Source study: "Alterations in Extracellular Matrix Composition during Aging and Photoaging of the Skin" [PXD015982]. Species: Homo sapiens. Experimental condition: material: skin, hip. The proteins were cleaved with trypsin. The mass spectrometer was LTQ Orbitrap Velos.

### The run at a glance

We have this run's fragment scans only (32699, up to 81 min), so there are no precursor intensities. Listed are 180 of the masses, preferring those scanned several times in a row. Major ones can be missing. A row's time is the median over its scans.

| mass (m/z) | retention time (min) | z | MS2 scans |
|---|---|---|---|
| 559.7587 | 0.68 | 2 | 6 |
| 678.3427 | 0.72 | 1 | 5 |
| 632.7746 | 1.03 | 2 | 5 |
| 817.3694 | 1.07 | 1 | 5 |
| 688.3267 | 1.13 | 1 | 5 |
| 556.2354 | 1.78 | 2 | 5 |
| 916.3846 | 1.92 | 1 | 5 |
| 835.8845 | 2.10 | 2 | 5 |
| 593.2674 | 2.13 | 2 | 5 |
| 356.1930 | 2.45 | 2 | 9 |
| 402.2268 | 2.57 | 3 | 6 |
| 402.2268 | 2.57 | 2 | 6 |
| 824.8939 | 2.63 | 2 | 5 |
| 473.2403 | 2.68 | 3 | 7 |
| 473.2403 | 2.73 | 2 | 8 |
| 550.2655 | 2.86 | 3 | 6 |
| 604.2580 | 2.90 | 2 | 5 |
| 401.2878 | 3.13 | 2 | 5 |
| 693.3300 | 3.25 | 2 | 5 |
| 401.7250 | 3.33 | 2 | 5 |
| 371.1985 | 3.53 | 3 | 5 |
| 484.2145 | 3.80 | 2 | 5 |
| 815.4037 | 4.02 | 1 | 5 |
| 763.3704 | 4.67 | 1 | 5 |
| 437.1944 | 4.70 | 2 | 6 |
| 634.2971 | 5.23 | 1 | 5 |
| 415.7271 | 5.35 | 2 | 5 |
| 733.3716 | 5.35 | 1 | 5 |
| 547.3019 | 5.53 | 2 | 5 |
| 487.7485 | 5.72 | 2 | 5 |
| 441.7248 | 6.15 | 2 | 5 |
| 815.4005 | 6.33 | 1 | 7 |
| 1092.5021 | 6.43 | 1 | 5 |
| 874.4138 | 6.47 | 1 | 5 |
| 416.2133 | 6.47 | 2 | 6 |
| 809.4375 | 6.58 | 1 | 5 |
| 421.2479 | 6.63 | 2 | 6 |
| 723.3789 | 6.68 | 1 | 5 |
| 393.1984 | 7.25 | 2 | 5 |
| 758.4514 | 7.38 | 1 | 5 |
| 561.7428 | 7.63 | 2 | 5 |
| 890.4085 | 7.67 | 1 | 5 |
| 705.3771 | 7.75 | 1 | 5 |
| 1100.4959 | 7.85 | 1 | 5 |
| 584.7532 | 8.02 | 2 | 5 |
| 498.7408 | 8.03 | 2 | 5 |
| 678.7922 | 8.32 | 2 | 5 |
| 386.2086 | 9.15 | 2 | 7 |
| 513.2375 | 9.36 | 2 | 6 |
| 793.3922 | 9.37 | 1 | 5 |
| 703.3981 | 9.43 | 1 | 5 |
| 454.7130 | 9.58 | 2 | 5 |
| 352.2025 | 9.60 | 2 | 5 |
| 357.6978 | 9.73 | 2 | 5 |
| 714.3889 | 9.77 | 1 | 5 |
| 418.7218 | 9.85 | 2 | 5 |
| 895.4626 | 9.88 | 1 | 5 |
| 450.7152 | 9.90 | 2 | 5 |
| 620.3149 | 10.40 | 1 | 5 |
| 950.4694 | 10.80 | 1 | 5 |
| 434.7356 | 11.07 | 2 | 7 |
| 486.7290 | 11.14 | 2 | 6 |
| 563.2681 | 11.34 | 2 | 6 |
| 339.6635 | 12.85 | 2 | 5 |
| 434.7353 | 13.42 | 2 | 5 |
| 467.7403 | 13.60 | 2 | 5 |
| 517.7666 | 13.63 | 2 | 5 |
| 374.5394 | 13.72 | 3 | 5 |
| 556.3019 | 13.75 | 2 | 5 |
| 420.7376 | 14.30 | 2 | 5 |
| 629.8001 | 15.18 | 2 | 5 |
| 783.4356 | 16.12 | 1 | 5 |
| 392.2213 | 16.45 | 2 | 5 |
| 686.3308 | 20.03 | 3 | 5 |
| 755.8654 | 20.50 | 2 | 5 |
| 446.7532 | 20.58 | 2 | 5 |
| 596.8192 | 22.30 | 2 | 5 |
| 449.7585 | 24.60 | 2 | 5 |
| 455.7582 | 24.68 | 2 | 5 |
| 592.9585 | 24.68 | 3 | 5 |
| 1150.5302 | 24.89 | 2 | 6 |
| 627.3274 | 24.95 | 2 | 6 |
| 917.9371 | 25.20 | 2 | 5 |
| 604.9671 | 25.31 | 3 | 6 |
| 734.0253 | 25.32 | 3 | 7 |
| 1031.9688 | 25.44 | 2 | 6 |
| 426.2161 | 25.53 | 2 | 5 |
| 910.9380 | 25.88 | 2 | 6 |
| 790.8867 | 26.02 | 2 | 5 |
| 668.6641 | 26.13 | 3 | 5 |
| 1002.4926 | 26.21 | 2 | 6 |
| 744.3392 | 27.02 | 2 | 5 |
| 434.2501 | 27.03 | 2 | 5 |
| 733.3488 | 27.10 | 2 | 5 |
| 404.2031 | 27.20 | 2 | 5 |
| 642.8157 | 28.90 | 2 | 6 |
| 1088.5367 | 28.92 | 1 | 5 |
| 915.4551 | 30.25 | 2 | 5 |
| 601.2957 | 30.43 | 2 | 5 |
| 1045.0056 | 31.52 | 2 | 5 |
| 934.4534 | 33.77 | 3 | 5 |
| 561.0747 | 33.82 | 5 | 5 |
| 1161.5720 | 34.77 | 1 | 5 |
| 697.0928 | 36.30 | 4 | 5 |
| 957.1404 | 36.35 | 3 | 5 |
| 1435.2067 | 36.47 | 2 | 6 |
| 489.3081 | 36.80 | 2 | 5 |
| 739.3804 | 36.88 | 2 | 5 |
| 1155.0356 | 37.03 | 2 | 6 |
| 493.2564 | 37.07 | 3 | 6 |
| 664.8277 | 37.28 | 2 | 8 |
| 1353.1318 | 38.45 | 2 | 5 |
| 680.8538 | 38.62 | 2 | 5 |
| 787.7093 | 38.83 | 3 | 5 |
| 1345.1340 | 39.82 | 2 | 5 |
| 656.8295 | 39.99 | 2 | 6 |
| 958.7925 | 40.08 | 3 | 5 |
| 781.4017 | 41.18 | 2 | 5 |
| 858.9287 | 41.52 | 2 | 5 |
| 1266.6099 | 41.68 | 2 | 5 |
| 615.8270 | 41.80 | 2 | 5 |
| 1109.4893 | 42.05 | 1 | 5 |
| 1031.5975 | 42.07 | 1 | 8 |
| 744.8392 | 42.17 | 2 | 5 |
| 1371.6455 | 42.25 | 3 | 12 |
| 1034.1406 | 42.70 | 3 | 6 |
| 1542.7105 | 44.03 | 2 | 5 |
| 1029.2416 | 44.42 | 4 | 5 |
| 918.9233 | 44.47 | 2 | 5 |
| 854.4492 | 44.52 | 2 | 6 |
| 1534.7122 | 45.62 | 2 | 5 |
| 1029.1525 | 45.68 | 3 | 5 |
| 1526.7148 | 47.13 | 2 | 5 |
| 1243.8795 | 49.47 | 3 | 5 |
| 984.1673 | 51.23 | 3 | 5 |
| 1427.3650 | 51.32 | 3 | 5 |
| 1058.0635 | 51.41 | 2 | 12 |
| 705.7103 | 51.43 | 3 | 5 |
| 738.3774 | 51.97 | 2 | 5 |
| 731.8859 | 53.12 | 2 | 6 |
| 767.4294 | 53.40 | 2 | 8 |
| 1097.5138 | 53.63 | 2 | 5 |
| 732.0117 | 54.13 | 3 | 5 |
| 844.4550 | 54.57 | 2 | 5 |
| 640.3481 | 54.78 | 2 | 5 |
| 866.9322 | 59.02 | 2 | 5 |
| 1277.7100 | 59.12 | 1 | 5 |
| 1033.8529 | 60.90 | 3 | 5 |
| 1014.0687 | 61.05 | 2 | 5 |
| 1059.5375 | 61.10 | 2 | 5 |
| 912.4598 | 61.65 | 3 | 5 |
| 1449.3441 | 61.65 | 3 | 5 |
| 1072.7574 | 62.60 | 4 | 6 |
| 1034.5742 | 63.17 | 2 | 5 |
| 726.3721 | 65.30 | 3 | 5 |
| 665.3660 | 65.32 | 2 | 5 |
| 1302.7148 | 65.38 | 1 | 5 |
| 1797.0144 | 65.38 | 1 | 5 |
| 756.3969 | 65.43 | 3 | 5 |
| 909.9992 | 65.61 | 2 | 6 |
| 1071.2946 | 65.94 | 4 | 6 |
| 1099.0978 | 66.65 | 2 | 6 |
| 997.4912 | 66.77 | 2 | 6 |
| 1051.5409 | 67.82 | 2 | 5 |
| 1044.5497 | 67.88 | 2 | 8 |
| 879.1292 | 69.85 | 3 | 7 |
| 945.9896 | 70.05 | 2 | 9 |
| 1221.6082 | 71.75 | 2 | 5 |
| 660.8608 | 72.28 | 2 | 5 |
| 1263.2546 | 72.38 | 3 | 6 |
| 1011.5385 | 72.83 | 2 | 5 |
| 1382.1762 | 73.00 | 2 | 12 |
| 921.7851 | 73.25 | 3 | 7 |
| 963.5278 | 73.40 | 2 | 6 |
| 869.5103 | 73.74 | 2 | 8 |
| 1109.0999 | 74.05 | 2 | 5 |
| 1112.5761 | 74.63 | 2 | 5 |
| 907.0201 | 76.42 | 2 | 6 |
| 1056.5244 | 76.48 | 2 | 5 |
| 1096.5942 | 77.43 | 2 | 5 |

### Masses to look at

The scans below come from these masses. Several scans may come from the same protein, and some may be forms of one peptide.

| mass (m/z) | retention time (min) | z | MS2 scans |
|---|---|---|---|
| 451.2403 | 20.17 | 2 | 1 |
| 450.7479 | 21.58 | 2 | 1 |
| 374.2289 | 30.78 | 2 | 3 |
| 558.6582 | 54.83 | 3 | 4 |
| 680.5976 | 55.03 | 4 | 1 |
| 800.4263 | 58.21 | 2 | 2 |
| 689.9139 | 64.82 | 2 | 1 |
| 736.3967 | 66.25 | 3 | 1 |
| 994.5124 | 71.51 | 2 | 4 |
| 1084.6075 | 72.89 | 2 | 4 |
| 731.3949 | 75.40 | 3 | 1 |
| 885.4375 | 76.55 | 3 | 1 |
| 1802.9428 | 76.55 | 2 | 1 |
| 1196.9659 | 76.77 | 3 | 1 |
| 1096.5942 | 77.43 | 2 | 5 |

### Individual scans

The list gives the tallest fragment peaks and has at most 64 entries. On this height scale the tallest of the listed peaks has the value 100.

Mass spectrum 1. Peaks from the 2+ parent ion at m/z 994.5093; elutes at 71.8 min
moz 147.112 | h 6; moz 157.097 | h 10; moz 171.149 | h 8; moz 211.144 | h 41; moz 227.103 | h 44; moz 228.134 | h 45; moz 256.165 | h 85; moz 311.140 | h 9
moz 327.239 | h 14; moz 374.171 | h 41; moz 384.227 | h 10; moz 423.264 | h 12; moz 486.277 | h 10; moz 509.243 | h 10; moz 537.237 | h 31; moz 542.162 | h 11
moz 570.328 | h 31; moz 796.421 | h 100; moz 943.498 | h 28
Assignments:
  147.112 y1 +K
  423.264 y3 +YL
  570.328 y4 +F
  796.421 y6 +PE
  943.498 y7 +F
  157.097 b2 +VG
  256.165 b3 +V
  227.103 internal-PE
  228.134 internal-VQ
  311.140 internal-FY
  374.171 internal-FPE
  537.237 internal-PEFY
Top candidate: VGVVQFSNDVFPEFYLK (highly likely)
Protein: Collagen alpha-3(VI) chain (COL6A3, P12111)

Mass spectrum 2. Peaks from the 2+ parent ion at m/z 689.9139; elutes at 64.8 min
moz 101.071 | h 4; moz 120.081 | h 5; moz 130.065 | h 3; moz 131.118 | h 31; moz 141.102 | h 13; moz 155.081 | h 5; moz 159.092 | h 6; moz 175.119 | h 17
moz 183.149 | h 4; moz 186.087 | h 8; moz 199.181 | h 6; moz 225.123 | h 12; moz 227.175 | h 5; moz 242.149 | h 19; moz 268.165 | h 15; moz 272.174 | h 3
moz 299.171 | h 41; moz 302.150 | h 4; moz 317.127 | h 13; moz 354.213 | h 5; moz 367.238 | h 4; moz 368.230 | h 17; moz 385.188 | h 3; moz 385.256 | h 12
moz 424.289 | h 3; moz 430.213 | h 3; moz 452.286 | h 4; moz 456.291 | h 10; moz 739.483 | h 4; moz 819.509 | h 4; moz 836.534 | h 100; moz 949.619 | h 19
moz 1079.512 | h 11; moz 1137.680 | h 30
Assignments:
  175.119 y1 +R
  385.256 y3 +PL
  456.291 y4 +A
  739.483 y7 +GLL
  836.534 y8 +P
  949.619 y9 +L
  1137.680 y11 +GM
  242.149 b2 +LQ
  299.171 b3 +G
  430.213 b4 +M
  368.230 y3-NH3
  819.509 y8-NH3
  225.123 b2-NH3
  155.081 internal-PG
  186.087 internal-QG
  199.181 internal-LL-CO
  227.175 internal-LL
  268.165 internal-LPG
  317.127 internal-QGM
  452.286 internal-PGLLA
  101.071 immonium Q
Top candidate: LQGMLPGLLAPLR (almost certain)
Protein: Collagen alpha-3(VI) chain (COL6A3, P12111)

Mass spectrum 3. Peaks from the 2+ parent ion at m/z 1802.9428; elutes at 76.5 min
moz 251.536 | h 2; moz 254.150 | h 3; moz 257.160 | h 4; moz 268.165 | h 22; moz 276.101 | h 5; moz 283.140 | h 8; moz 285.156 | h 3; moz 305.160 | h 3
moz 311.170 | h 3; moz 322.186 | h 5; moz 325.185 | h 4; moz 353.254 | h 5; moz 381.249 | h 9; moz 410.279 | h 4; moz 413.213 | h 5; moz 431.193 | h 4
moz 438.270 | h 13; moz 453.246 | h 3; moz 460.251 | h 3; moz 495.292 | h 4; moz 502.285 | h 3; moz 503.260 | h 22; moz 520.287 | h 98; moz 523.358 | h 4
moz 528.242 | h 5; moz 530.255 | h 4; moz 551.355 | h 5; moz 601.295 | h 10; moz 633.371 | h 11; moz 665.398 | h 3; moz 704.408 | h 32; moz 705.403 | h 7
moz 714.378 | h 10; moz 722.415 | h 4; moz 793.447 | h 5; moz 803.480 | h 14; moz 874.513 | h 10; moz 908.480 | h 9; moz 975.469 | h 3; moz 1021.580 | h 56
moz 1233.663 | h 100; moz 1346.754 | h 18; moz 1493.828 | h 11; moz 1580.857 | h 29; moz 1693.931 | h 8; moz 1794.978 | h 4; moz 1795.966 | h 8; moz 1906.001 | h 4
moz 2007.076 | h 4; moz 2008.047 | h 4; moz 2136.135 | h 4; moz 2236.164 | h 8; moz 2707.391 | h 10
Assignments:
  322.186 y2 +FR
  520.287 y4 +PT
  633.371 y5 +I
  704.408 y6 +A
  803.480 y7 +V
  874.513 y8 +A
  1021.580 y9 +F
  1233.663 y11 +PD
  1346.754 y12 +I
  1493.828 y13 +F
  1580.857 y14 +S
  1693.931 y15 +I
  1794.978 y16 +T
  285.156 b4
  495.292 b6 +PI
  665.398 b8 +GI
  722.415 b9 +G
  305.160 y2-NH3
  503.260 y4-NH3
  1906.001 y17-NH3
  2236.164 y20-CH4SO
  257.160 a4
  268.165 internal-AVP
  276.101 internal-M[Oxidation]Q
  325.185 internal-GAVP
  381.249 internal-AVPI
  431.193 internal-PDFA
  438.270 internal-PIGIG
  551.355 internal-PIGIGI
  601.295 internal-PDFAVA
  1795.966 y16 isotope
Top candidate: GGAVPIGIGIGNADITEM[Oxidation]QTISFIPDFAVAIPTFR (almost certain)
Protein: Collagen alpha-3(VI) chain (COL6A3, P12111)

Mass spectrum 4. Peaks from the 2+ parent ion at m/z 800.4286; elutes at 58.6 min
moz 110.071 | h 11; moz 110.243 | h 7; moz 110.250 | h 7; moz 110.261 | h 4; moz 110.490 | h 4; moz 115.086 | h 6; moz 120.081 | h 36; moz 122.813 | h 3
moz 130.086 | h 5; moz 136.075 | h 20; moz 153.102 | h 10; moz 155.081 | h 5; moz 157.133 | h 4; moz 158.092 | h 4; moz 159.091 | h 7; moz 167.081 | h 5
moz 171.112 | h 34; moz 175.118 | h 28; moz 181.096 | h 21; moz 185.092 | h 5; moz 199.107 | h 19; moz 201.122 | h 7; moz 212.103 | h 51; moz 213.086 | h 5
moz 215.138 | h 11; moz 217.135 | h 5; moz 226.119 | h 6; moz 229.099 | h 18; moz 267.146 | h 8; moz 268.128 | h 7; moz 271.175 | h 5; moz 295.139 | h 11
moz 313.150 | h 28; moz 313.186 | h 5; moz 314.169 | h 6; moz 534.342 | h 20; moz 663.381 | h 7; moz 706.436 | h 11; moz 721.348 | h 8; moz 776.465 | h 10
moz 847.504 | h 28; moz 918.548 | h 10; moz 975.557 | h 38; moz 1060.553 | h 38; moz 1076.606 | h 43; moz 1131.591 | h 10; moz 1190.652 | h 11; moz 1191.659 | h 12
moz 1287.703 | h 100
Assignments:
  175.118 y1 +R
  534.342 y4 +FVL
  663.381 y5 +E
  776.465 y6 +L
  847.504 y7 +A
  918.548 y8 +A
  975.557 y9 +G
  1076.606 y10 +T
  1190.652 y11 +N
  1287.703 y12 +P
  212.103 b3 +GGP
  313.150 b4 +T
  158.092 y1-NH3
  271.175 y2-NH3
  295.139 b4-H2O
  155.081 internal-GP
  171.112 internal-PT-CO
  181.096 internal-PT-H2O
  199.107 internal-PT
  313.186 internal-GAAL
  314.169 internal-ALE
  120.081 immonium F
  1191.659 y11 isotope
Top candidate: GGPTPNTGAALEFVLR (almost certain)
Protein: Collagen alpha-3(VI) chain (COL6A3, P12111)

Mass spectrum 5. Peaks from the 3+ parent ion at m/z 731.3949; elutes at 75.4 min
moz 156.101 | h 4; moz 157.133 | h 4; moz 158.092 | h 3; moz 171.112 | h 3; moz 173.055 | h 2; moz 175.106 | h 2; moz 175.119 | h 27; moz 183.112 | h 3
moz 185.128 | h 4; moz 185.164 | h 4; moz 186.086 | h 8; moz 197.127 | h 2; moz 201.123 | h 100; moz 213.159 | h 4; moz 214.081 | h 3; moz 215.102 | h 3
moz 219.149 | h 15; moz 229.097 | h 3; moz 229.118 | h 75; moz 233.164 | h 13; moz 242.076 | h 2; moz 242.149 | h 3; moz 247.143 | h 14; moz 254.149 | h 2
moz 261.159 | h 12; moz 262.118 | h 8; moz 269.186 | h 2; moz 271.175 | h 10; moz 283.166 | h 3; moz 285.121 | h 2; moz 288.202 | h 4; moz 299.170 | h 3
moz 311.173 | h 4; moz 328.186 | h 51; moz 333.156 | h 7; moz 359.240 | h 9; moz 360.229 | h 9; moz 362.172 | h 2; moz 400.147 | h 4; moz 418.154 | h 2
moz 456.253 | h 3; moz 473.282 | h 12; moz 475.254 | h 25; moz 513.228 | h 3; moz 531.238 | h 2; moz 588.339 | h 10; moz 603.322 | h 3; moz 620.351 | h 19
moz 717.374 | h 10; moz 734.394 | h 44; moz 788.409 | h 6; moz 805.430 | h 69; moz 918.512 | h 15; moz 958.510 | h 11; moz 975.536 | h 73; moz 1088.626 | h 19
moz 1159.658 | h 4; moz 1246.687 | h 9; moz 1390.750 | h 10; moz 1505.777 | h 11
Assignments:
  175.119 y1 +R
  288.202 y2 +I
  359.240 y3 +A
  473.282 y4 +N
  620.351 y5 +F
  734.394 y6 +N
  805.430 y7 +A
  918.512 y8 +L
  975.536 y9 +G
  1088.626 y10 +L
  1159.658 y11 +A
  1246.687 y12 +S
  1390.750 y14 +GS
  1505.777 y15 +D
  229.118 b2 +DI
  328.186 b3 +V
  475.254 b4 +F
  588.339 b5 +L
  158.092 y1-NH3
  271.175 y2-NH3
  456.253 y4-NH3
  603.322 y5-NH3
  717.374 y6-NH3
  788.409 y7-NH3
  958.510 y9-NH3
  201.123 a2
  157.133 internal-AL-CO
  171.112 internal-LG
  173.055 internal-DG
  185.128 internal-AL
  185.164 internal-IV-CO
  186.086 internal-AN
  213.159 internal-IV
  215.102 internal-VD
  219.149 internal-VF-CO
  233.164 internal-FL-CO
  242.149 internal-ALG
  247.143 internal-VF
  261.159 internal-FL
  262.118 internal-NF
  299.170 internal-LAN
  333.156 internal-ANF
  360.229 internal-IVF
Top candidate: DIVFLVDGSSALGLANFNAIR (almost certain)
Protein: Collagen alpha-3(VI) chain (COL6A3, P12111)

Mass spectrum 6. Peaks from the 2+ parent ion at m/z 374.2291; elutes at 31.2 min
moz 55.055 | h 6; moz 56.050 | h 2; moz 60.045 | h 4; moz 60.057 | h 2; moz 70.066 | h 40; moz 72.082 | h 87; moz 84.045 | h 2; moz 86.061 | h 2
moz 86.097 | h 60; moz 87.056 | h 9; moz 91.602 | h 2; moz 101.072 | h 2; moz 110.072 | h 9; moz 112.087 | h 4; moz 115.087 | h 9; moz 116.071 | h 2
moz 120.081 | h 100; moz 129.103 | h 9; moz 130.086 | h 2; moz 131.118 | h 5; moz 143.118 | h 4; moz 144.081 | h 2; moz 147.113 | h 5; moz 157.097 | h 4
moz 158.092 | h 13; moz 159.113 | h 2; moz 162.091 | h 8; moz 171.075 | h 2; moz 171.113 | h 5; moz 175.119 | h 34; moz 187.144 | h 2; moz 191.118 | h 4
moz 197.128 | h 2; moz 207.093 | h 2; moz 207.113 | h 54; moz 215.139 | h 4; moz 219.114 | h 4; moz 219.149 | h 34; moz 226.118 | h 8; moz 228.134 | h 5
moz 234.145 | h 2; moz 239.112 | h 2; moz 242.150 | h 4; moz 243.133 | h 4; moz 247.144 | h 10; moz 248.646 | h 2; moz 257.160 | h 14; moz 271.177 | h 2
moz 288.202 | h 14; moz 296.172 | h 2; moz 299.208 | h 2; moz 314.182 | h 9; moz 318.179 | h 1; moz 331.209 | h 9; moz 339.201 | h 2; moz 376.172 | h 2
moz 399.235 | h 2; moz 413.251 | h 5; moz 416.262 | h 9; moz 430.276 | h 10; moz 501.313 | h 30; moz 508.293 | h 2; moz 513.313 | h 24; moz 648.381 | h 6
Assignments:
  175.119 y1 +R
  331.209 y3 +GV
  430.276 y4 +V
  501.313 y5 +A
  648.381 y6 +F
  247.144 b2 +VF
  318.179 b3 +A
  158.092 y1-NH3
  257.160 y2-NH3
  314.182 y3-NH3
  413.251 y4-NH3
  399.235 b4-H2O
  219.149 a2
  129.103 internal-VG-CO
  143.118 internal-AV-CO
  157.097 internal-VG
  171.113 internal-AV
  191.118 internal-FA-CO
  219.114 internal-FA
  228.134 internal-AVG
  72.082 immonium V
  112.087 immonium R-NH3
  120.081 immonium F
Top candidate: VFAVGVR (almost certain)
Protein: Collagen alpha-3(VI) chain (COL6A3, P12111) (or a close relative)

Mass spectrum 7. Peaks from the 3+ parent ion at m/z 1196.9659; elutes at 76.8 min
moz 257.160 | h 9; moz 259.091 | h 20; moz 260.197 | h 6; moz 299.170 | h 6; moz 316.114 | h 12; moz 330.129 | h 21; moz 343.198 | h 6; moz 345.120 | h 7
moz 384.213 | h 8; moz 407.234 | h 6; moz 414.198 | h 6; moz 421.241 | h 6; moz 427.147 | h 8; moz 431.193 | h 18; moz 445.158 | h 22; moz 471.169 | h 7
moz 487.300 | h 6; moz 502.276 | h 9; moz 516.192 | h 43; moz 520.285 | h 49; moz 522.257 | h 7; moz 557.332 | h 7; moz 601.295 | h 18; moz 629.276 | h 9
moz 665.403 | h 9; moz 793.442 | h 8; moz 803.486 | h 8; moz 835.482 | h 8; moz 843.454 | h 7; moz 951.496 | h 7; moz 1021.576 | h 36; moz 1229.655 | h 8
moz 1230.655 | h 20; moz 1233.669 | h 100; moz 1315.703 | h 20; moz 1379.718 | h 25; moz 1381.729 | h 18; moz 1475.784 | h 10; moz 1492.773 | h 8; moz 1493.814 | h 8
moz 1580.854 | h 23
Against scan 3, this peptide measures about 16.00 Da lighter. Recurring here: scan 3's b8, y4, y7, y9, y11, y13 and y14.
Assignments:
  520.285 y4
  803.486 y7 +VAI
  1021.576 y9 +FA
  1233.669 y11 +PD
  1493.814 y13 +FI
  1580.854 y14 +S
  665.403 b8
  502.276 y4-H2O
  1475.784 y13-H2O
  343.198 internal-QTI
  414.198 internal-NADI
  431.193 internal-PDFA
Top candidate: GGAVPIGIGIGNADITEMQTISFIPDFAVAIPTFR (about even)
Protein: Collagen alpha-3(VI) chain (COL6A3, P12111), if the peptide is right

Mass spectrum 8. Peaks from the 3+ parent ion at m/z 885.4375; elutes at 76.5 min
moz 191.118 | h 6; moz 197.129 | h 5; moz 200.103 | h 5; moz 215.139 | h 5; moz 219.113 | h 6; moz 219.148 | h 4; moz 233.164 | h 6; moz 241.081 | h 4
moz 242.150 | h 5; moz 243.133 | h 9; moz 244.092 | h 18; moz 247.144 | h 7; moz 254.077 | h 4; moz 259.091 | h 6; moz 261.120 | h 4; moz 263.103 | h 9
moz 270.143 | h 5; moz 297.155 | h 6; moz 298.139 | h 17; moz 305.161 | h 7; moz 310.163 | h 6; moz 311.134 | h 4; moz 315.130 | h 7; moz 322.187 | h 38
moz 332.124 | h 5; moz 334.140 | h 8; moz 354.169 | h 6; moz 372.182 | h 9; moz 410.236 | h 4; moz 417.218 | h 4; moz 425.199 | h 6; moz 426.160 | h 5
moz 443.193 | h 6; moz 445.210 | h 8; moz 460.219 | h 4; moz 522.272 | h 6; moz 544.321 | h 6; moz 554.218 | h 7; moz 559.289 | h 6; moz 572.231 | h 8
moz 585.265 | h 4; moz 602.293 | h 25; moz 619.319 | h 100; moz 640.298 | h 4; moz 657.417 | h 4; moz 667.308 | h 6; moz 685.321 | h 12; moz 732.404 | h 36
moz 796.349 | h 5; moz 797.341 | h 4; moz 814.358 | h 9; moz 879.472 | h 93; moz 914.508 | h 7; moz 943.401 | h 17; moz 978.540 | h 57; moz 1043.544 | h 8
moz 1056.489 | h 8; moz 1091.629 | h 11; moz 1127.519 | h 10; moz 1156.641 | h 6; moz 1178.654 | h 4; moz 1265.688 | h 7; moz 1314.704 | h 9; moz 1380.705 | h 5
Assignments:
  322.187 y2 +FR
  522.272 y4 +AE
  619.319 y5 +P
  310.163 y5++
  732.404 y6 +I
  879.472 y7 +F
  978.540 y8 +V
  1091.629 y9 +L
  1178.654 y10 +S
  1265.688 y11 +S
  1380.705 y12 +D
  244.092 b3 +GAD
  443.193 b5 +QA
  572.231 b6 +E
  685.321 b7 +L
  814.358 b8 +E
  943.401 b9 +E
  1056.489 b10 +I
  1127.519 b11 +A
  305.161 y2-NH3
  602.293 y5-NH3
  426.160 b5-NH3
  554.218 b6-H2O
  667.308 b7-H2O
  796.349 b8-H2O
  191.118 internal-AF-CO
  200.103 internal-QA
  215.139 internal-EL-CO
  219.113 internal-AF
  219.148 internal-VF-CO
  241.081 internal-EE-H2O
  243.133 internal-EL
  247.144 internal-VF
  259.091 internal-EE
  263.103 internal-FD
  298.139 internal-PAE
  315.130 internal-ADQ
  334.140 internal-AFD
  445.210 internal-PAEF
Top candidate: GADQAELEEIAFDSSLVFIPAEFR (almost certain)
Protein: Collagen alpha-3(VI) chain (COL6A3, P12111)

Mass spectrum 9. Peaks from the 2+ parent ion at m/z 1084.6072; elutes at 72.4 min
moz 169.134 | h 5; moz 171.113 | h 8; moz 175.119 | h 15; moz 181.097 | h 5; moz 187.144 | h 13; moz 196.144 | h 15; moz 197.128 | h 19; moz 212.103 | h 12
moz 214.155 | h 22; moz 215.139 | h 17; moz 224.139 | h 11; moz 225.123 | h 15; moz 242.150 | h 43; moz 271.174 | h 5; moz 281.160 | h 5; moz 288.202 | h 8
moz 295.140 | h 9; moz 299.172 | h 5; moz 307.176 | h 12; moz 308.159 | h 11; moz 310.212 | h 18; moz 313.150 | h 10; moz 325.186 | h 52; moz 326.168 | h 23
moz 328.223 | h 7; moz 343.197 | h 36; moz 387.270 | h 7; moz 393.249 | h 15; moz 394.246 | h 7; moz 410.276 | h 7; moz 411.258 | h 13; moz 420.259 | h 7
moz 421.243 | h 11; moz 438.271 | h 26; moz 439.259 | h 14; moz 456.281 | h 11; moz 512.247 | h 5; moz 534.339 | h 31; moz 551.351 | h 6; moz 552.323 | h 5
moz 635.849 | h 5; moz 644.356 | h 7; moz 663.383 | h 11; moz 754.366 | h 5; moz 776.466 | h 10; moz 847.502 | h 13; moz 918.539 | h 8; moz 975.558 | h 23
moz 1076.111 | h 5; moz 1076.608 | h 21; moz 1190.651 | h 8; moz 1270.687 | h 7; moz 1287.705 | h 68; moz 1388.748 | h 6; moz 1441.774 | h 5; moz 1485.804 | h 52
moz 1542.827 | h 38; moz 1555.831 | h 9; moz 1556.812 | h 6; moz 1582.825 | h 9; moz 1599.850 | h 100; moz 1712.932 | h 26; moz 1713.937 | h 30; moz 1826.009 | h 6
Relative to scan 4, the neutral mass is about 568.36 Da heavier. Shared peaks include that scan's y5, y6, y7, y8, y9, y10, y11 and y12.
Assignments:
  175.119 y1 +R
  288.202 y2 +L
  387.270 y3 +V
  534.339 y4 +F
  663.383 y5 +E
  776.466 y6 +L
  847.502 y7 +A
  918.539 y8 +A
  975.558 y9 +G
  1076.608 y10 +T
  1190.651 y11 +N
  1287.705 y12 +P
  644.356 y12++
  1388.748 y13 +T
  1485.804 y14 +P
  1542.827 y15 +G
  1599.850 y16 +G
  1712.932 y17 +L
  1826.009 y18 +L
  242.150 b2 +QL
  343.197 b3 +T
  456.281 b4 +L
  271.174 y2-NH3
  1270.687 y12-NH3
  1582.825 y16-NH3
  224.139 b2-H2O
  225.123 b2-NH3
  325.186 b3-H2O
  326.168 b3-NH3
  438.271 b4-H2O
  439.259 b4-NH3
  551.351 b5-H2O
  214.155 a2
  171.113 internal-LG
  187.144 internal-LT-CO
  197.128 internal-LT-H2O
  212.103 internal-PN
  215.139 internal-LT
  295.140 internal-TPN-H2O
  310.212 internal-LTL-H2O
  313.150 internal-TPN
  328.223 internal-LTL
  512.247 internal-PNTGAA
  1713.937 y17 isotope
Top candidate: QLTLLGGPTPNTGAALEFVLR (almost certain)
Protein: Collagen alpha-3(VI) chain (COL6A3, P12111)

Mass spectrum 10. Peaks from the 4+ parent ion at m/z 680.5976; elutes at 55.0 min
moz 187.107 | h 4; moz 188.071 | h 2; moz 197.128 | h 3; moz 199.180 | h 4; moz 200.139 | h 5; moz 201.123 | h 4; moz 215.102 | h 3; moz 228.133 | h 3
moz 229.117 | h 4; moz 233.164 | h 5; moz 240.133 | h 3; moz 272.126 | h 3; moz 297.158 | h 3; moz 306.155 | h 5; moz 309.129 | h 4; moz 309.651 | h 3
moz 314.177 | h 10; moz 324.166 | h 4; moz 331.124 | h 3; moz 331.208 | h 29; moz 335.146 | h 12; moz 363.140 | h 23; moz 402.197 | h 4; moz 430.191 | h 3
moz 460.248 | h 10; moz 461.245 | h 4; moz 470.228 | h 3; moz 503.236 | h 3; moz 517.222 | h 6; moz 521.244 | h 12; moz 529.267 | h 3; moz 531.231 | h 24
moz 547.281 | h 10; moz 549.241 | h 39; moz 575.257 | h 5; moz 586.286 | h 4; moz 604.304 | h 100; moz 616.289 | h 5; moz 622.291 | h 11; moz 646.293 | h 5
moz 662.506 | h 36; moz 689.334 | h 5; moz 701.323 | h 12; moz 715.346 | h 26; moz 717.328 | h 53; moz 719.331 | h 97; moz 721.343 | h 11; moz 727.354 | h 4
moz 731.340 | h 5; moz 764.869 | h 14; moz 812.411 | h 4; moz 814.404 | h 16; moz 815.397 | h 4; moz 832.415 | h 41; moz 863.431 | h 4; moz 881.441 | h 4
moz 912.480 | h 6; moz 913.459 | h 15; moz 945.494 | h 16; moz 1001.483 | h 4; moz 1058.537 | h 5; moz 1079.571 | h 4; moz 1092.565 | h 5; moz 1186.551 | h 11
Assignments:
  331.208 y3 +GVR
  460.248 y4 +E
  547.281 y5 +S
  604.304 y6 +G
  719.331 y7 +D
  832.415 y8 +L
  945.494 y9 +L
  1092.565 y10 +F
  187.107 b2 +SV
  324.166 b3 +H
  549.241 b6 +N[Ammonia-loss]GA
  646.293 b7 +P
  717.328 b8 +A
  913.459 b10 +PV
  1186.551 b13 +SGE
  715.346 b15++ +KD
  764.869 b16++ +V
  814.404 b17++ +V
  1058.537 b21++
  314.177 y3-NH3
  529.267 y5-H2O
  586.286 y6-H2O
  701.323 y7-H2O
  815.397 y8-NH3
  306.155 b3-H2O
  531.231 b6-H2O
  521.244 a6
  689.334 a8
  197.128 internal-PV
  201.123 internal-LD-CO
  215.102 internal-DV
  229.117 internal-LD
  240.133 internal-APA
  297.158 internal-GAPA
  331.124 internal-GSEG
  363.140 internal-HN[Ammonia-loss]GA
  402.197 internal-SGEK
  430.191 internal-GEKD
Top candidate: SVHN[Ammonia-loss]GAPAPVSGEKDVVFLLDGSEGVR (more likely than not)
Protein: Collagen alpha-3(VI) chain (COL6A3, P12111), if the peptide is right

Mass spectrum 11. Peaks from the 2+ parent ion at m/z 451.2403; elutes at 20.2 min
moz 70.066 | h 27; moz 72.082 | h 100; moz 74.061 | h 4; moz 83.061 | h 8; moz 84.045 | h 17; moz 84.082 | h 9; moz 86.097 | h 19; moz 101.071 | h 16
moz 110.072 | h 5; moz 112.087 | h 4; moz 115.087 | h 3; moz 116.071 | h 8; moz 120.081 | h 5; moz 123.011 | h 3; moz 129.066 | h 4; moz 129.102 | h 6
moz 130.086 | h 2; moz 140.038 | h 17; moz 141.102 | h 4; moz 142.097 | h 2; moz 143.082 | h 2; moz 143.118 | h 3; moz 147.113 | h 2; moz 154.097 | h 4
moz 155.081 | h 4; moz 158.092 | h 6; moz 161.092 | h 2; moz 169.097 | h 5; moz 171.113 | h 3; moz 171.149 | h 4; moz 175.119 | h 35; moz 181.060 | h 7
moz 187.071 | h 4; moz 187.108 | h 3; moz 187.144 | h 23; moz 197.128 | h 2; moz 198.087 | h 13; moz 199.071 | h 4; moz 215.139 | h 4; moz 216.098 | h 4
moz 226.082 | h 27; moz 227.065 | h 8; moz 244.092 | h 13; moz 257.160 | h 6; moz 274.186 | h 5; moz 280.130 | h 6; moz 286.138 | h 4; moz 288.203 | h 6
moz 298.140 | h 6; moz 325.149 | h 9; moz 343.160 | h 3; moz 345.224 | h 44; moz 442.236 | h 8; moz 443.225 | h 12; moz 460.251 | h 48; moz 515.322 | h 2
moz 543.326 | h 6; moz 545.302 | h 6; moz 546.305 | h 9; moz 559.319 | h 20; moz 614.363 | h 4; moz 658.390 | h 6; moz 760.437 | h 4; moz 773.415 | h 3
Assignments:
  175.119 y1 +R
  274.186 y2 +V
  345.224 y3 +A
  460.251 y4 +N[Deamidated]
  559.319 y5 +V
  658.390 y6 +V
  773.415 y7 +D
  244.092 b2 +QD
  343.160 b3 +V
  158.092 y1-NH3
  257.160 y2-NH3
  443.225 y4-NH3
  226.082 b2-H2O
  227.065 b2-NH3
  325.149 b3-H2O
  101.071 a1
  216.098 a2
  143.118 internal-AV-CO
  171.113 internal-AV
  187.071 internal-N[Deamidated]A
  286.138 internal-VN[Deamidated]A
  72.082 immonium V
  84.045 immonium Q-NH3
  112.087 immonium R-NH3
Top candidate: QDVVN[Deamidated]AVR (almost certain)
Protein: Collagen alpha-3(VI) chain (COL6A3, P12111)

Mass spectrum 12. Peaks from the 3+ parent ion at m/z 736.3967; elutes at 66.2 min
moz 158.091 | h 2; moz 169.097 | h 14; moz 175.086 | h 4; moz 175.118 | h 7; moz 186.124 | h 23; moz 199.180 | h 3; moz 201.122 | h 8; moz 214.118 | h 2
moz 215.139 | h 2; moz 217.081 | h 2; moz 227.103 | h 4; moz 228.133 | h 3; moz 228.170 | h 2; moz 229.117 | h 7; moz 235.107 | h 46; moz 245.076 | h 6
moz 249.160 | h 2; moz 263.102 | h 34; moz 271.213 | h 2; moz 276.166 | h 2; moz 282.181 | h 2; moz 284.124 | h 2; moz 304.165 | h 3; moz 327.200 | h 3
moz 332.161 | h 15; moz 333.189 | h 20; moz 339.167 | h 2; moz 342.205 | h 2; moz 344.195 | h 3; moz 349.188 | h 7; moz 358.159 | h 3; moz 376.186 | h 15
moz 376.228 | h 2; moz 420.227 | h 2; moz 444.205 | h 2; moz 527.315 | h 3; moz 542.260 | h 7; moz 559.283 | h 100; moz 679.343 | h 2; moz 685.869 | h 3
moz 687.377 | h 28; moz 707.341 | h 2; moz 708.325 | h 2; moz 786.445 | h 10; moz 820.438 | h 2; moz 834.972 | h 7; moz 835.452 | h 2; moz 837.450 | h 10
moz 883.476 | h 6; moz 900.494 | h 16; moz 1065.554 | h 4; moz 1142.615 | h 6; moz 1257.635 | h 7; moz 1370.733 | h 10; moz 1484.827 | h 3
Assignments:
  175.118 y1 +R
  276.166 y2 +T
  333.189 y3 +G
  559.283 y5 +PE
  687.377 y6 +K
  344.195 y6++
  786.445 y7 +V
  900.494 y8 +N
  1142.615 y10 +EL
  1257.635 y11 +D
  1370.733 y12 +I
  685.869 y12++
  834.972 y14++ +K[Carbamidomethyl]I
  263.102 b2 +DF
  376.186 b3 +L
  837.450 b6 +YK[Carbamidomethyl]I
  1065.554 b8 +ID
  158.091 y1-NH3
  542.260 y5-NH3
  883.476 y8-NH3
  707.341 b5-NH3
  820.438 b6-NH3
  235.107 a2
  186.124 internal-NV-CO
  201.122 internal-ID-CO
  214.118 internal-NV
  217.081 internal-DE-CO
  227.103 internal-PE
  228.133 internal-LN
  228.170 internal-VK
  229.117 internal-ID
  245.076 internal-DE
  284.124 internal-PEG
  327.200 internal-LNV
  342.205 internal-IID
  349.188 internal-YK[Carbamidomethyl]
  358.159 internal-IDE
  527.315 internal-K[Carbamidomethyl]IID
Top candidate: DFLYK[Carbamidomethyl]IIDELNVKPEGTR (more likely than not)
Protein: Collagen alpha-3(VI) chain (COL6A3, P12111), if the peptide is right

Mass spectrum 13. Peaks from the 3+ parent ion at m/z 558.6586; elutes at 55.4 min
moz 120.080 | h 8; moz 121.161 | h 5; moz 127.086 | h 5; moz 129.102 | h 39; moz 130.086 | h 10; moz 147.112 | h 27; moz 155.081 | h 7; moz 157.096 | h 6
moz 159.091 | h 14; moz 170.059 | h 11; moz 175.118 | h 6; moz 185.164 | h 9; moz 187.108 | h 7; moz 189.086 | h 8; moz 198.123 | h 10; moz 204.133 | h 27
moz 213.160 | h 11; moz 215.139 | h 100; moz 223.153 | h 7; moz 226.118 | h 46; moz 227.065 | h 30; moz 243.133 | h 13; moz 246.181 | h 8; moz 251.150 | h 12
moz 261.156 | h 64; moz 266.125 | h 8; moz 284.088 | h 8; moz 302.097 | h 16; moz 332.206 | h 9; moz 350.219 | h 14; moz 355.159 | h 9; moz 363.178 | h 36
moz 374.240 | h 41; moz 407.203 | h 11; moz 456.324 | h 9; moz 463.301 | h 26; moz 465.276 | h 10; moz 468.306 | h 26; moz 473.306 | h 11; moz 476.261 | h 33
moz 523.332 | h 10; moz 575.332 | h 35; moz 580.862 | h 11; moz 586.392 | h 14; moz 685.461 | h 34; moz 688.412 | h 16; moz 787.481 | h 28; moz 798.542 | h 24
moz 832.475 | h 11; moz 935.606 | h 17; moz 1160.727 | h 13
Assignments:
  147.112 y1 +K
  204.133 y2 +G
  261.156 y3 +G
  374.240 y4 +L
  473.306 y5 +V
  586.392 y6 +L
  685.461 y7 +V
  798.542 y8 +L
  935.606 y9 +H
  468.306 y9++
  1160.727 y11 +PQ
  580.862 y11++
  243.133 b2 +IE
  129.102 y1-H2O
  130.086 y1-NH3
  187.108 y2-NH3
  215.139 a2
  157.096 internal-GV
  185.164 internal-LV-CO
  198.123 internal-PQ-CO
  213.160 internal-LV
  223.153 internal-HL-CO
  226.118 internal-PQ
  251.150 internal-HL
  266.125 internal-QH
  284.088 internal-EDG-H2O
  302.097 internal-EDG
  350.219 internal-HLV
  363.178 internal-PQH
  463.301 internal-HLVL
  476.261 internal-PQHL
  575.332 internal-PQHLV
  688.412 internal-PQHLVL
Top candidate: IEDGVPQHLVLVLGGK (almost certain)
Protein: Collagen alpha-3(VI) chain (COL6A3, P12111)

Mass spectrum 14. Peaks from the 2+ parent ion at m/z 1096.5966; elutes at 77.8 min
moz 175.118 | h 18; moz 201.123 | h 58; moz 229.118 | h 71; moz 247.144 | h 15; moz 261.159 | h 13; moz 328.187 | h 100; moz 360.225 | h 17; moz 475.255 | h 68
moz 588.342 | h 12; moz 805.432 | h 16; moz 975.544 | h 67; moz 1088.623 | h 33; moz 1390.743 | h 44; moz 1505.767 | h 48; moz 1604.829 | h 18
Same neutral mass as scan 5, at another charge, but 2 min later. The peaks in common include scan 5's b4, b5, y1, y7, y9, y10, y14 and y15.
Assignments:
  175.118 y1 +R
  805.432 y7
  975.544 y9 +GL
  1088.623 y10 +L
  1390.743 y14
  1505.767 y15 +D
  1604.829 y16 +V
  229.118 b2 +DI
  328.187 b3 +V
  475.255 b4 +F
  588.342 b5 +L
  201.123 a2
  247.144 internal-VF
  261.159 internal-FL
  360.225 internal-IVF
Top candidate: DIVFLVDGSSALGLANFNAIR (highly likely)
Protein: Collagen alpha-3(VI) chain (COL6A3, P12111)

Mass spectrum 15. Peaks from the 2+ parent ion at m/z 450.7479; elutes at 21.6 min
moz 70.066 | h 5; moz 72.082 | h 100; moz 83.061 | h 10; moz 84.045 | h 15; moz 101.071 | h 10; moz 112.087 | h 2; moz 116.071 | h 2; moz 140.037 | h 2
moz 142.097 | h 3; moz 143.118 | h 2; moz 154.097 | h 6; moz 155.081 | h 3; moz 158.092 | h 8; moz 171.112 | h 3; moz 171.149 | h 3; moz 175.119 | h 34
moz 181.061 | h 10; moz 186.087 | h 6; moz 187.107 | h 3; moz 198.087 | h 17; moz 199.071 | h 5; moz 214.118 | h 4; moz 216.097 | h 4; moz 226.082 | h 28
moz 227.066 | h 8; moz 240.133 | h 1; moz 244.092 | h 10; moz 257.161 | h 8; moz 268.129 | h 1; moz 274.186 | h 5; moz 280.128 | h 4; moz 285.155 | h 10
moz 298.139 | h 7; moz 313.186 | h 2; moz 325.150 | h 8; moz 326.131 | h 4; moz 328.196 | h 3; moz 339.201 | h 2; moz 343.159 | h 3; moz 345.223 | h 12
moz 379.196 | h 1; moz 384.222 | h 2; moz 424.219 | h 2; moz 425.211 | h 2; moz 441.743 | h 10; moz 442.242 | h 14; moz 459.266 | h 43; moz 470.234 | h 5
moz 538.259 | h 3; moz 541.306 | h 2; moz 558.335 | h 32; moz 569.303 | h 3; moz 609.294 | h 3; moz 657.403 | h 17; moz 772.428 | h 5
Relative to scan 11, this peptide measures about 0.98 Da lighter. The peaks in common include that scan's b2, b3, y1, y2 and y3. Moved by the same mass: scan 11's y4 to 459.266, y5 to 558.335, y6 to 657.403, y7 to 772.428.
Assignments:
  175.119 y1 +R
  274.186 y2 +V
  345.223 y3 +A
  459.266 y4 +N
  558.335 y5 +V
  657.403 y6 +V
  772.428 y7 +D
  244.092 b2 +QD
  343.159 b3 +V
  158.092 y1-NH3
  257.161 y2-NH3
  328.196 y3-NH3
  541.306 y5-NH3
  226.082 b2-H2O
  227.066 b2-NH3
  325.150 b3-H2O
  326.131 b3-NH3
  424.219 b4-H2O
  538.259 b5-H2O
  609.294 b6-H2O
  101.071 a1
  216.097 a2
  441.743 precursor-H2O++
  143.118 internal-AV-CO
  171.112 internal-AV
  186.087 internal-NA
  214.118 internal-VN
  285.155 internal-VNA
  313.186 internal-VVN
  384.222 internal-VVNA
  72.082 immonium V
  84.045 immonium Q-NH3
  112.087 immonium R-NH3
Top candidate: QDVVNAVR (almost certain)
Protein: Collagen alpha-3(VI) chain (COL6A3, P12111)

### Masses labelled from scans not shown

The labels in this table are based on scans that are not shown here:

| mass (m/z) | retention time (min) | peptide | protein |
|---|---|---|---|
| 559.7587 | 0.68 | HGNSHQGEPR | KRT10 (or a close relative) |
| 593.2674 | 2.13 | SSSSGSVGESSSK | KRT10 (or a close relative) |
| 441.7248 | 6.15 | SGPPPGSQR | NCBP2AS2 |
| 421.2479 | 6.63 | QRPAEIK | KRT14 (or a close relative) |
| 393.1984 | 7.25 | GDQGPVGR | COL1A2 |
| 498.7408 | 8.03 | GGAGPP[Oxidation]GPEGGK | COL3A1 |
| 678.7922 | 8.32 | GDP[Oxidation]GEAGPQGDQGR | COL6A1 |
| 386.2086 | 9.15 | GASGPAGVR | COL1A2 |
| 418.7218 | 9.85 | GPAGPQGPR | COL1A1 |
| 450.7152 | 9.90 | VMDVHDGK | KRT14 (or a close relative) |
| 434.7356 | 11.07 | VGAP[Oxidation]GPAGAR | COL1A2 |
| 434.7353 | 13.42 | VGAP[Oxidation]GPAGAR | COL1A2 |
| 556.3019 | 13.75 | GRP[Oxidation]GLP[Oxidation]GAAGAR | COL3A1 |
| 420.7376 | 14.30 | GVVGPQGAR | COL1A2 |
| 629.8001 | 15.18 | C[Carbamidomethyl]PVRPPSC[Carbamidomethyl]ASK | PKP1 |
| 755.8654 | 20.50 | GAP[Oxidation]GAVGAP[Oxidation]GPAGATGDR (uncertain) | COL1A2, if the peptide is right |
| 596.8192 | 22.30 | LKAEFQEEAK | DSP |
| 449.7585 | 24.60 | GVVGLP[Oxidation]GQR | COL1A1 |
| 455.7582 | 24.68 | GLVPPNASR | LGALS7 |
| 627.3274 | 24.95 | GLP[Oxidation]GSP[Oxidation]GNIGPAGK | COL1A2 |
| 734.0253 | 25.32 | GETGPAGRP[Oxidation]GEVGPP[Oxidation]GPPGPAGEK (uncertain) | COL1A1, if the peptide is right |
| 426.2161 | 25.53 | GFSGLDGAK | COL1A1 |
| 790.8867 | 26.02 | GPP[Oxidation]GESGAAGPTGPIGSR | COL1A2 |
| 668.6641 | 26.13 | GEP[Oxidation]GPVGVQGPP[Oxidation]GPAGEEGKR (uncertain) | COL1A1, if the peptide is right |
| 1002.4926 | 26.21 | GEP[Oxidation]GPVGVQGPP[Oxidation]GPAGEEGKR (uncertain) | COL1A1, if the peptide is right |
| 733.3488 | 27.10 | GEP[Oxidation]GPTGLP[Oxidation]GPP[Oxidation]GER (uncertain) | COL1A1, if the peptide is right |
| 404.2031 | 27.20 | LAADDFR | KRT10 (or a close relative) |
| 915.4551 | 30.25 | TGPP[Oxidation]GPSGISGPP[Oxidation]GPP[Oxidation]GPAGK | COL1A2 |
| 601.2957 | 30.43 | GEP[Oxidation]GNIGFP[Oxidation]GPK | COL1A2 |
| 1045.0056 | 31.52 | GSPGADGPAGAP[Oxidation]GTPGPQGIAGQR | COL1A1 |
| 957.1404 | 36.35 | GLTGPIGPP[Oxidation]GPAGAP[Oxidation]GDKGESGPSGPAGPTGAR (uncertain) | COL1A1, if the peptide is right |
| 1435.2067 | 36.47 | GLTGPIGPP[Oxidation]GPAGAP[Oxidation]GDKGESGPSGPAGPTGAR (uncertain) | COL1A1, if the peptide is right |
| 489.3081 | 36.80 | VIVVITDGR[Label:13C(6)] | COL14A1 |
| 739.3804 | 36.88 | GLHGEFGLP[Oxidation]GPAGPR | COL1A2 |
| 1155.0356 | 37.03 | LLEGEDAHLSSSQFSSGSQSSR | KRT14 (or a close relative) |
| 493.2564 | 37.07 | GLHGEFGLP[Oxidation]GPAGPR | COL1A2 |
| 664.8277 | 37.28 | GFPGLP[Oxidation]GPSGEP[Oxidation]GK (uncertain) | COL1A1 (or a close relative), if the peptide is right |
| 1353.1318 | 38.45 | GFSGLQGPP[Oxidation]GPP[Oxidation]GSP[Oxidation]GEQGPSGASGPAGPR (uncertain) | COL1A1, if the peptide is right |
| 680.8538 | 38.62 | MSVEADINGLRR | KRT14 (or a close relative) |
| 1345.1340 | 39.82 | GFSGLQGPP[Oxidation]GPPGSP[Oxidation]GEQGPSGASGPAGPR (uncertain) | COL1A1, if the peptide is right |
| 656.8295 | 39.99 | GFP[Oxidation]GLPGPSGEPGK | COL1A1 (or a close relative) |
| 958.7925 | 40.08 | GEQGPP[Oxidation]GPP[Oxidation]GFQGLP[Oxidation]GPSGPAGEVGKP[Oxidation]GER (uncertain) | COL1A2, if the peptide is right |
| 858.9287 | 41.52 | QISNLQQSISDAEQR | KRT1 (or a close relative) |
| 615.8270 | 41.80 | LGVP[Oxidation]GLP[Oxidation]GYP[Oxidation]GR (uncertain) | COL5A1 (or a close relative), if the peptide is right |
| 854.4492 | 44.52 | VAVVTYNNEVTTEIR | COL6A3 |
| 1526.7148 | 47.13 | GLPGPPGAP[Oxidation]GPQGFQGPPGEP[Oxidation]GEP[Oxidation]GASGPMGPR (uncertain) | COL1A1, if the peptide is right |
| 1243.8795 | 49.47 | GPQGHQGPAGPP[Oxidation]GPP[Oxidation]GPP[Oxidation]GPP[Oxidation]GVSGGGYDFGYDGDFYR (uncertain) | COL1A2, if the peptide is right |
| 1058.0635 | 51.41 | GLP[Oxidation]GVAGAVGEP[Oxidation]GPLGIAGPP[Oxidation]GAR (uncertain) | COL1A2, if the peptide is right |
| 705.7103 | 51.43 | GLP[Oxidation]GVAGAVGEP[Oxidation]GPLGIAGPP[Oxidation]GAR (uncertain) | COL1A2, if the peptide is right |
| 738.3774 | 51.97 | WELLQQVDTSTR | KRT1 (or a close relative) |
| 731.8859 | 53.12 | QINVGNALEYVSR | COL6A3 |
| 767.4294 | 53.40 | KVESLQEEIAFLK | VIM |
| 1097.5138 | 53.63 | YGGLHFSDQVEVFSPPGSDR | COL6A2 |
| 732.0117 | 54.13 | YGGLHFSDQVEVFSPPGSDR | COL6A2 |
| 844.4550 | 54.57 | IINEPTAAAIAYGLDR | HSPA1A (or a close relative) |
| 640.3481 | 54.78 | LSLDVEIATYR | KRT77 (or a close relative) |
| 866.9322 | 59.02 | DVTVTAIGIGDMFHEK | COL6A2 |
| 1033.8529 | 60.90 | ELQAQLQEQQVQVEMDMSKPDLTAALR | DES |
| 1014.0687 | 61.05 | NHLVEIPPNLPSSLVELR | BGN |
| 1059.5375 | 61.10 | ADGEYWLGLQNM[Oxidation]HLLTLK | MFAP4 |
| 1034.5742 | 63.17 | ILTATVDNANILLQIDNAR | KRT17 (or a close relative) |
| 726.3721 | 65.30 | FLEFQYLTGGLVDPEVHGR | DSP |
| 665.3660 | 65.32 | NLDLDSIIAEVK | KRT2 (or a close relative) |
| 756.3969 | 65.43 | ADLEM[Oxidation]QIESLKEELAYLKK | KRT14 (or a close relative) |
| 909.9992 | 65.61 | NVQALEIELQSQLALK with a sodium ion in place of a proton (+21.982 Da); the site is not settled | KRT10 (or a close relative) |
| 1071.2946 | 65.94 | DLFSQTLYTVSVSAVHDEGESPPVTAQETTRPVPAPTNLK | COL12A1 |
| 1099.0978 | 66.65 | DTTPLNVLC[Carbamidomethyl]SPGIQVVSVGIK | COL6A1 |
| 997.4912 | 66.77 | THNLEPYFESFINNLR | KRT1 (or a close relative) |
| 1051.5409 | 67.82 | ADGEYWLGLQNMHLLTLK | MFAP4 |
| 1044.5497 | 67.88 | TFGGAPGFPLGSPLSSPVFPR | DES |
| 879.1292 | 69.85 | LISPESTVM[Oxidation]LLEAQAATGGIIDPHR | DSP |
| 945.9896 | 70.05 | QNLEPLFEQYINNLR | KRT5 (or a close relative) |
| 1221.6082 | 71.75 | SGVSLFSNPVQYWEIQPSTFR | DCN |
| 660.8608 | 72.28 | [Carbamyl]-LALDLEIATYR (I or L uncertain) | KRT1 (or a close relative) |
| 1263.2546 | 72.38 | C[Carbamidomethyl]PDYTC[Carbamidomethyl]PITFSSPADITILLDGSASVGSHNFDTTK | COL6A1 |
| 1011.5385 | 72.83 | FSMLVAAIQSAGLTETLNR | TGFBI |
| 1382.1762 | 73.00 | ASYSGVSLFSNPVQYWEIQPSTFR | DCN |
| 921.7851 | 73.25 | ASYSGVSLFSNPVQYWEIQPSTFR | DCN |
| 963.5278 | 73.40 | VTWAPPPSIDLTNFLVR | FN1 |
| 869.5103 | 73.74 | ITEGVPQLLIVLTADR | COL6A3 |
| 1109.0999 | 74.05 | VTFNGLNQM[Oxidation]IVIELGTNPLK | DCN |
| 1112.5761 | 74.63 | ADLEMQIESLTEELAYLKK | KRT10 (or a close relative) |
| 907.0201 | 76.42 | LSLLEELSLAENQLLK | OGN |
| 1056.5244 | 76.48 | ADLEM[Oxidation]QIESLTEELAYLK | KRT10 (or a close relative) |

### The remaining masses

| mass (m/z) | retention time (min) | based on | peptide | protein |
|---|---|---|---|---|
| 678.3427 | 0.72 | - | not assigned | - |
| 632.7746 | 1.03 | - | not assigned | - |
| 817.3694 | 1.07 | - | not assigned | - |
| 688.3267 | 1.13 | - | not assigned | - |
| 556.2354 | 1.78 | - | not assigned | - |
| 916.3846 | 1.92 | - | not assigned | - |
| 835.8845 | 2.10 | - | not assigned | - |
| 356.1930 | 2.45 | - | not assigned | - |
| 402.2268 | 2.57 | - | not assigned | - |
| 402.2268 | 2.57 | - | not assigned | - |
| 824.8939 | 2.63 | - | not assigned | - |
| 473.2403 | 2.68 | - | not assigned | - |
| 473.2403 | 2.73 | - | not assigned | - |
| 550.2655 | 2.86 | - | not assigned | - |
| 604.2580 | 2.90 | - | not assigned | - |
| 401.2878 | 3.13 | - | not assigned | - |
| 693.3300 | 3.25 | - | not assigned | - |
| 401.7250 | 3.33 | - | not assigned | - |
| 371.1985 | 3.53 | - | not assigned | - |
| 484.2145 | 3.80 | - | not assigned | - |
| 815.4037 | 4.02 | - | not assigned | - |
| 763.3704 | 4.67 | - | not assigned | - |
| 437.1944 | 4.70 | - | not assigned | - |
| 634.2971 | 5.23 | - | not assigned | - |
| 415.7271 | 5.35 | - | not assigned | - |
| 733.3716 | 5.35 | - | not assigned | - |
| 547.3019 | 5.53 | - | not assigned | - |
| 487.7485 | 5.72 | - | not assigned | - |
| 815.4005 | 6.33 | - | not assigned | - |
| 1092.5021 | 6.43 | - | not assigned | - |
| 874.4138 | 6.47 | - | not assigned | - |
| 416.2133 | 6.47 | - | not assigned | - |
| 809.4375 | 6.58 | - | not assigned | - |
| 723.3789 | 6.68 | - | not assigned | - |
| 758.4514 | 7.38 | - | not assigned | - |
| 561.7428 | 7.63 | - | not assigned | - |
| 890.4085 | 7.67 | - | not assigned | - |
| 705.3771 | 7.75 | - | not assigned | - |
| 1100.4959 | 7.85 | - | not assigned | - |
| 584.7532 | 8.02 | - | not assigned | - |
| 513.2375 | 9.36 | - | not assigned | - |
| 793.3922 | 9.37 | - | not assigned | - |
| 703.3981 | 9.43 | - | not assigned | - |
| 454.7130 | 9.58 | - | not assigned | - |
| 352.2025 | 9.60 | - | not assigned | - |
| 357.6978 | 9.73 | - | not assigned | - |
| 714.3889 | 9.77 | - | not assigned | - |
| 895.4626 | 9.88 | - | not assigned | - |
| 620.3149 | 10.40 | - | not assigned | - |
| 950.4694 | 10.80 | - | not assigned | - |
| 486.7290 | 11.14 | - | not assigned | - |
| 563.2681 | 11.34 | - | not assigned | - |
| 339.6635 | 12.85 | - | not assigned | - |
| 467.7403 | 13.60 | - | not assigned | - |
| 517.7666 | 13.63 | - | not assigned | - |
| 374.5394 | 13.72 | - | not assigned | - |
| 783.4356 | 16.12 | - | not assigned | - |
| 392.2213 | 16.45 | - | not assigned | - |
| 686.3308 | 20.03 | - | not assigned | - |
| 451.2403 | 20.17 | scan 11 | QDVVN[Deamidated]AVR | COL6A3 |
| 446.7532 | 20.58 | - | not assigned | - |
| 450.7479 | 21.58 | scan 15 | QDVVNAVR | COL6A3 |
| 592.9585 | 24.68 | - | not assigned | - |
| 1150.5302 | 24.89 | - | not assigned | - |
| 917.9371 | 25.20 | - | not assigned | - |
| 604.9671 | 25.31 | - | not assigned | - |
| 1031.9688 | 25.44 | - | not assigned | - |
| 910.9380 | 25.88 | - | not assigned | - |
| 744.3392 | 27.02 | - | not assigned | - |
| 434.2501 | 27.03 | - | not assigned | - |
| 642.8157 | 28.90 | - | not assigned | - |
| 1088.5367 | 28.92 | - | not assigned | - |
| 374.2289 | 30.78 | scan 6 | VFAVGVR | COL6A3 (or a close relative) |
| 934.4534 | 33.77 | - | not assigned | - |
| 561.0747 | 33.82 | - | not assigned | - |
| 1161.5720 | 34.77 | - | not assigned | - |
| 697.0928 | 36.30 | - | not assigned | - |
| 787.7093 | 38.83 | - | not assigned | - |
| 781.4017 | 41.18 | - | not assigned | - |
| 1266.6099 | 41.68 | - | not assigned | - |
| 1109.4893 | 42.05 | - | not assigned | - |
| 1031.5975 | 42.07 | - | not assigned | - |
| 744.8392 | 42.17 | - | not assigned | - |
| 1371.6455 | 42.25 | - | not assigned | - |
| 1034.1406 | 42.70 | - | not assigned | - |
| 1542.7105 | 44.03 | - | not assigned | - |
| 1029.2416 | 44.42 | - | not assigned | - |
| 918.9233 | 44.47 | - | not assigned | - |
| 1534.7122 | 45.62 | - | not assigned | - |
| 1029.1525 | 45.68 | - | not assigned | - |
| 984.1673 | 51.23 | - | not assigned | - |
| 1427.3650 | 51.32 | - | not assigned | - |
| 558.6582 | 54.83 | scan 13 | IEDGVPQHLVLVLGGK | COL6A3 |
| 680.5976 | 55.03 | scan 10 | SVHN[Ammonia-loss]GAPAPVSGEKDVVFLLDGSEGVR (uncertain) | COL6A3, if the peptide is right |
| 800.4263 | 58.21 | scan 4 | GGPTPNTGAALEFVLR | COL6A3 |
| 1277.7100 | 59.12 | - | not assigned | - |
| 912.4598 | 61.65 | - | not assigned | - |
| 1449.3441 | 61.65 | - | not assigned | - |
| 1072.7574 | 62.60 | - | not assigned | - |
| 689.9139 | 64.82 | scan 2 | LQGMLPGLLAPLR | COL6A3 |
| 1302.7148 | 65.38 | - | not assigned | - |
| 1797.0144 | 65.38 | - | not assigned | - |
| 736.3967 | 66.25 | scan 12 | DFLYK[Carbamidomethyl]IIDELNVKPEGTR (uncertain) | COL6A3, if the peptide is right |
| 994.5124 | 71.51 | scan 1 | VGVVQFSNDVFPEFYLK | COL6A3 |
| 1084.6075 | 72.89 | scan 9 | QLTLLGGPTPNTGAALEFVLR | COL6A3 |
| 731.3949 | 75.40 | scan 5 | DIVFLVDGSSALGLANFNAIR | COL6A3 |
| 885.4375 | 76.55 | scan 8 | GADQAELEEIAFDSSLVFIPAEFR | COL6A3 |
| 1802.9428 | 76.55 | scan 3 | GGAVPIGIGIGNADITEM[Oxidation]QTISFIPDFAVAIPTFR | COL6A3 |
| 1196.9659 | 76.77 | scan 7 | GGAVPIGIGIGNADITEMQTISFIPDFAVAIPTFR (uncertain) | COL6A3, if the peptide is right |
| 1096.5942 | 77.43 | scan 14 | DIVFLVDGSSALGLANFNAIR | COL6A3 |

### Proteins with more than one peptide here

- Scans 1, 2, 3, 4, 5, 6, 8, 9, 11, 13, 14 and 15: 10 peptides of Collagen alpha-3(VI) chain (COL6A3, P12111). These scans cover residues 445-465, 586-609, 613-625, 1089-1117, 1158-1192, 1475-1491, 1536-1551 and 1773-1779 of its 3177 residues. 1 of the peptides could also come from a close relative. Scans 7, 10 and 12 may belong here too.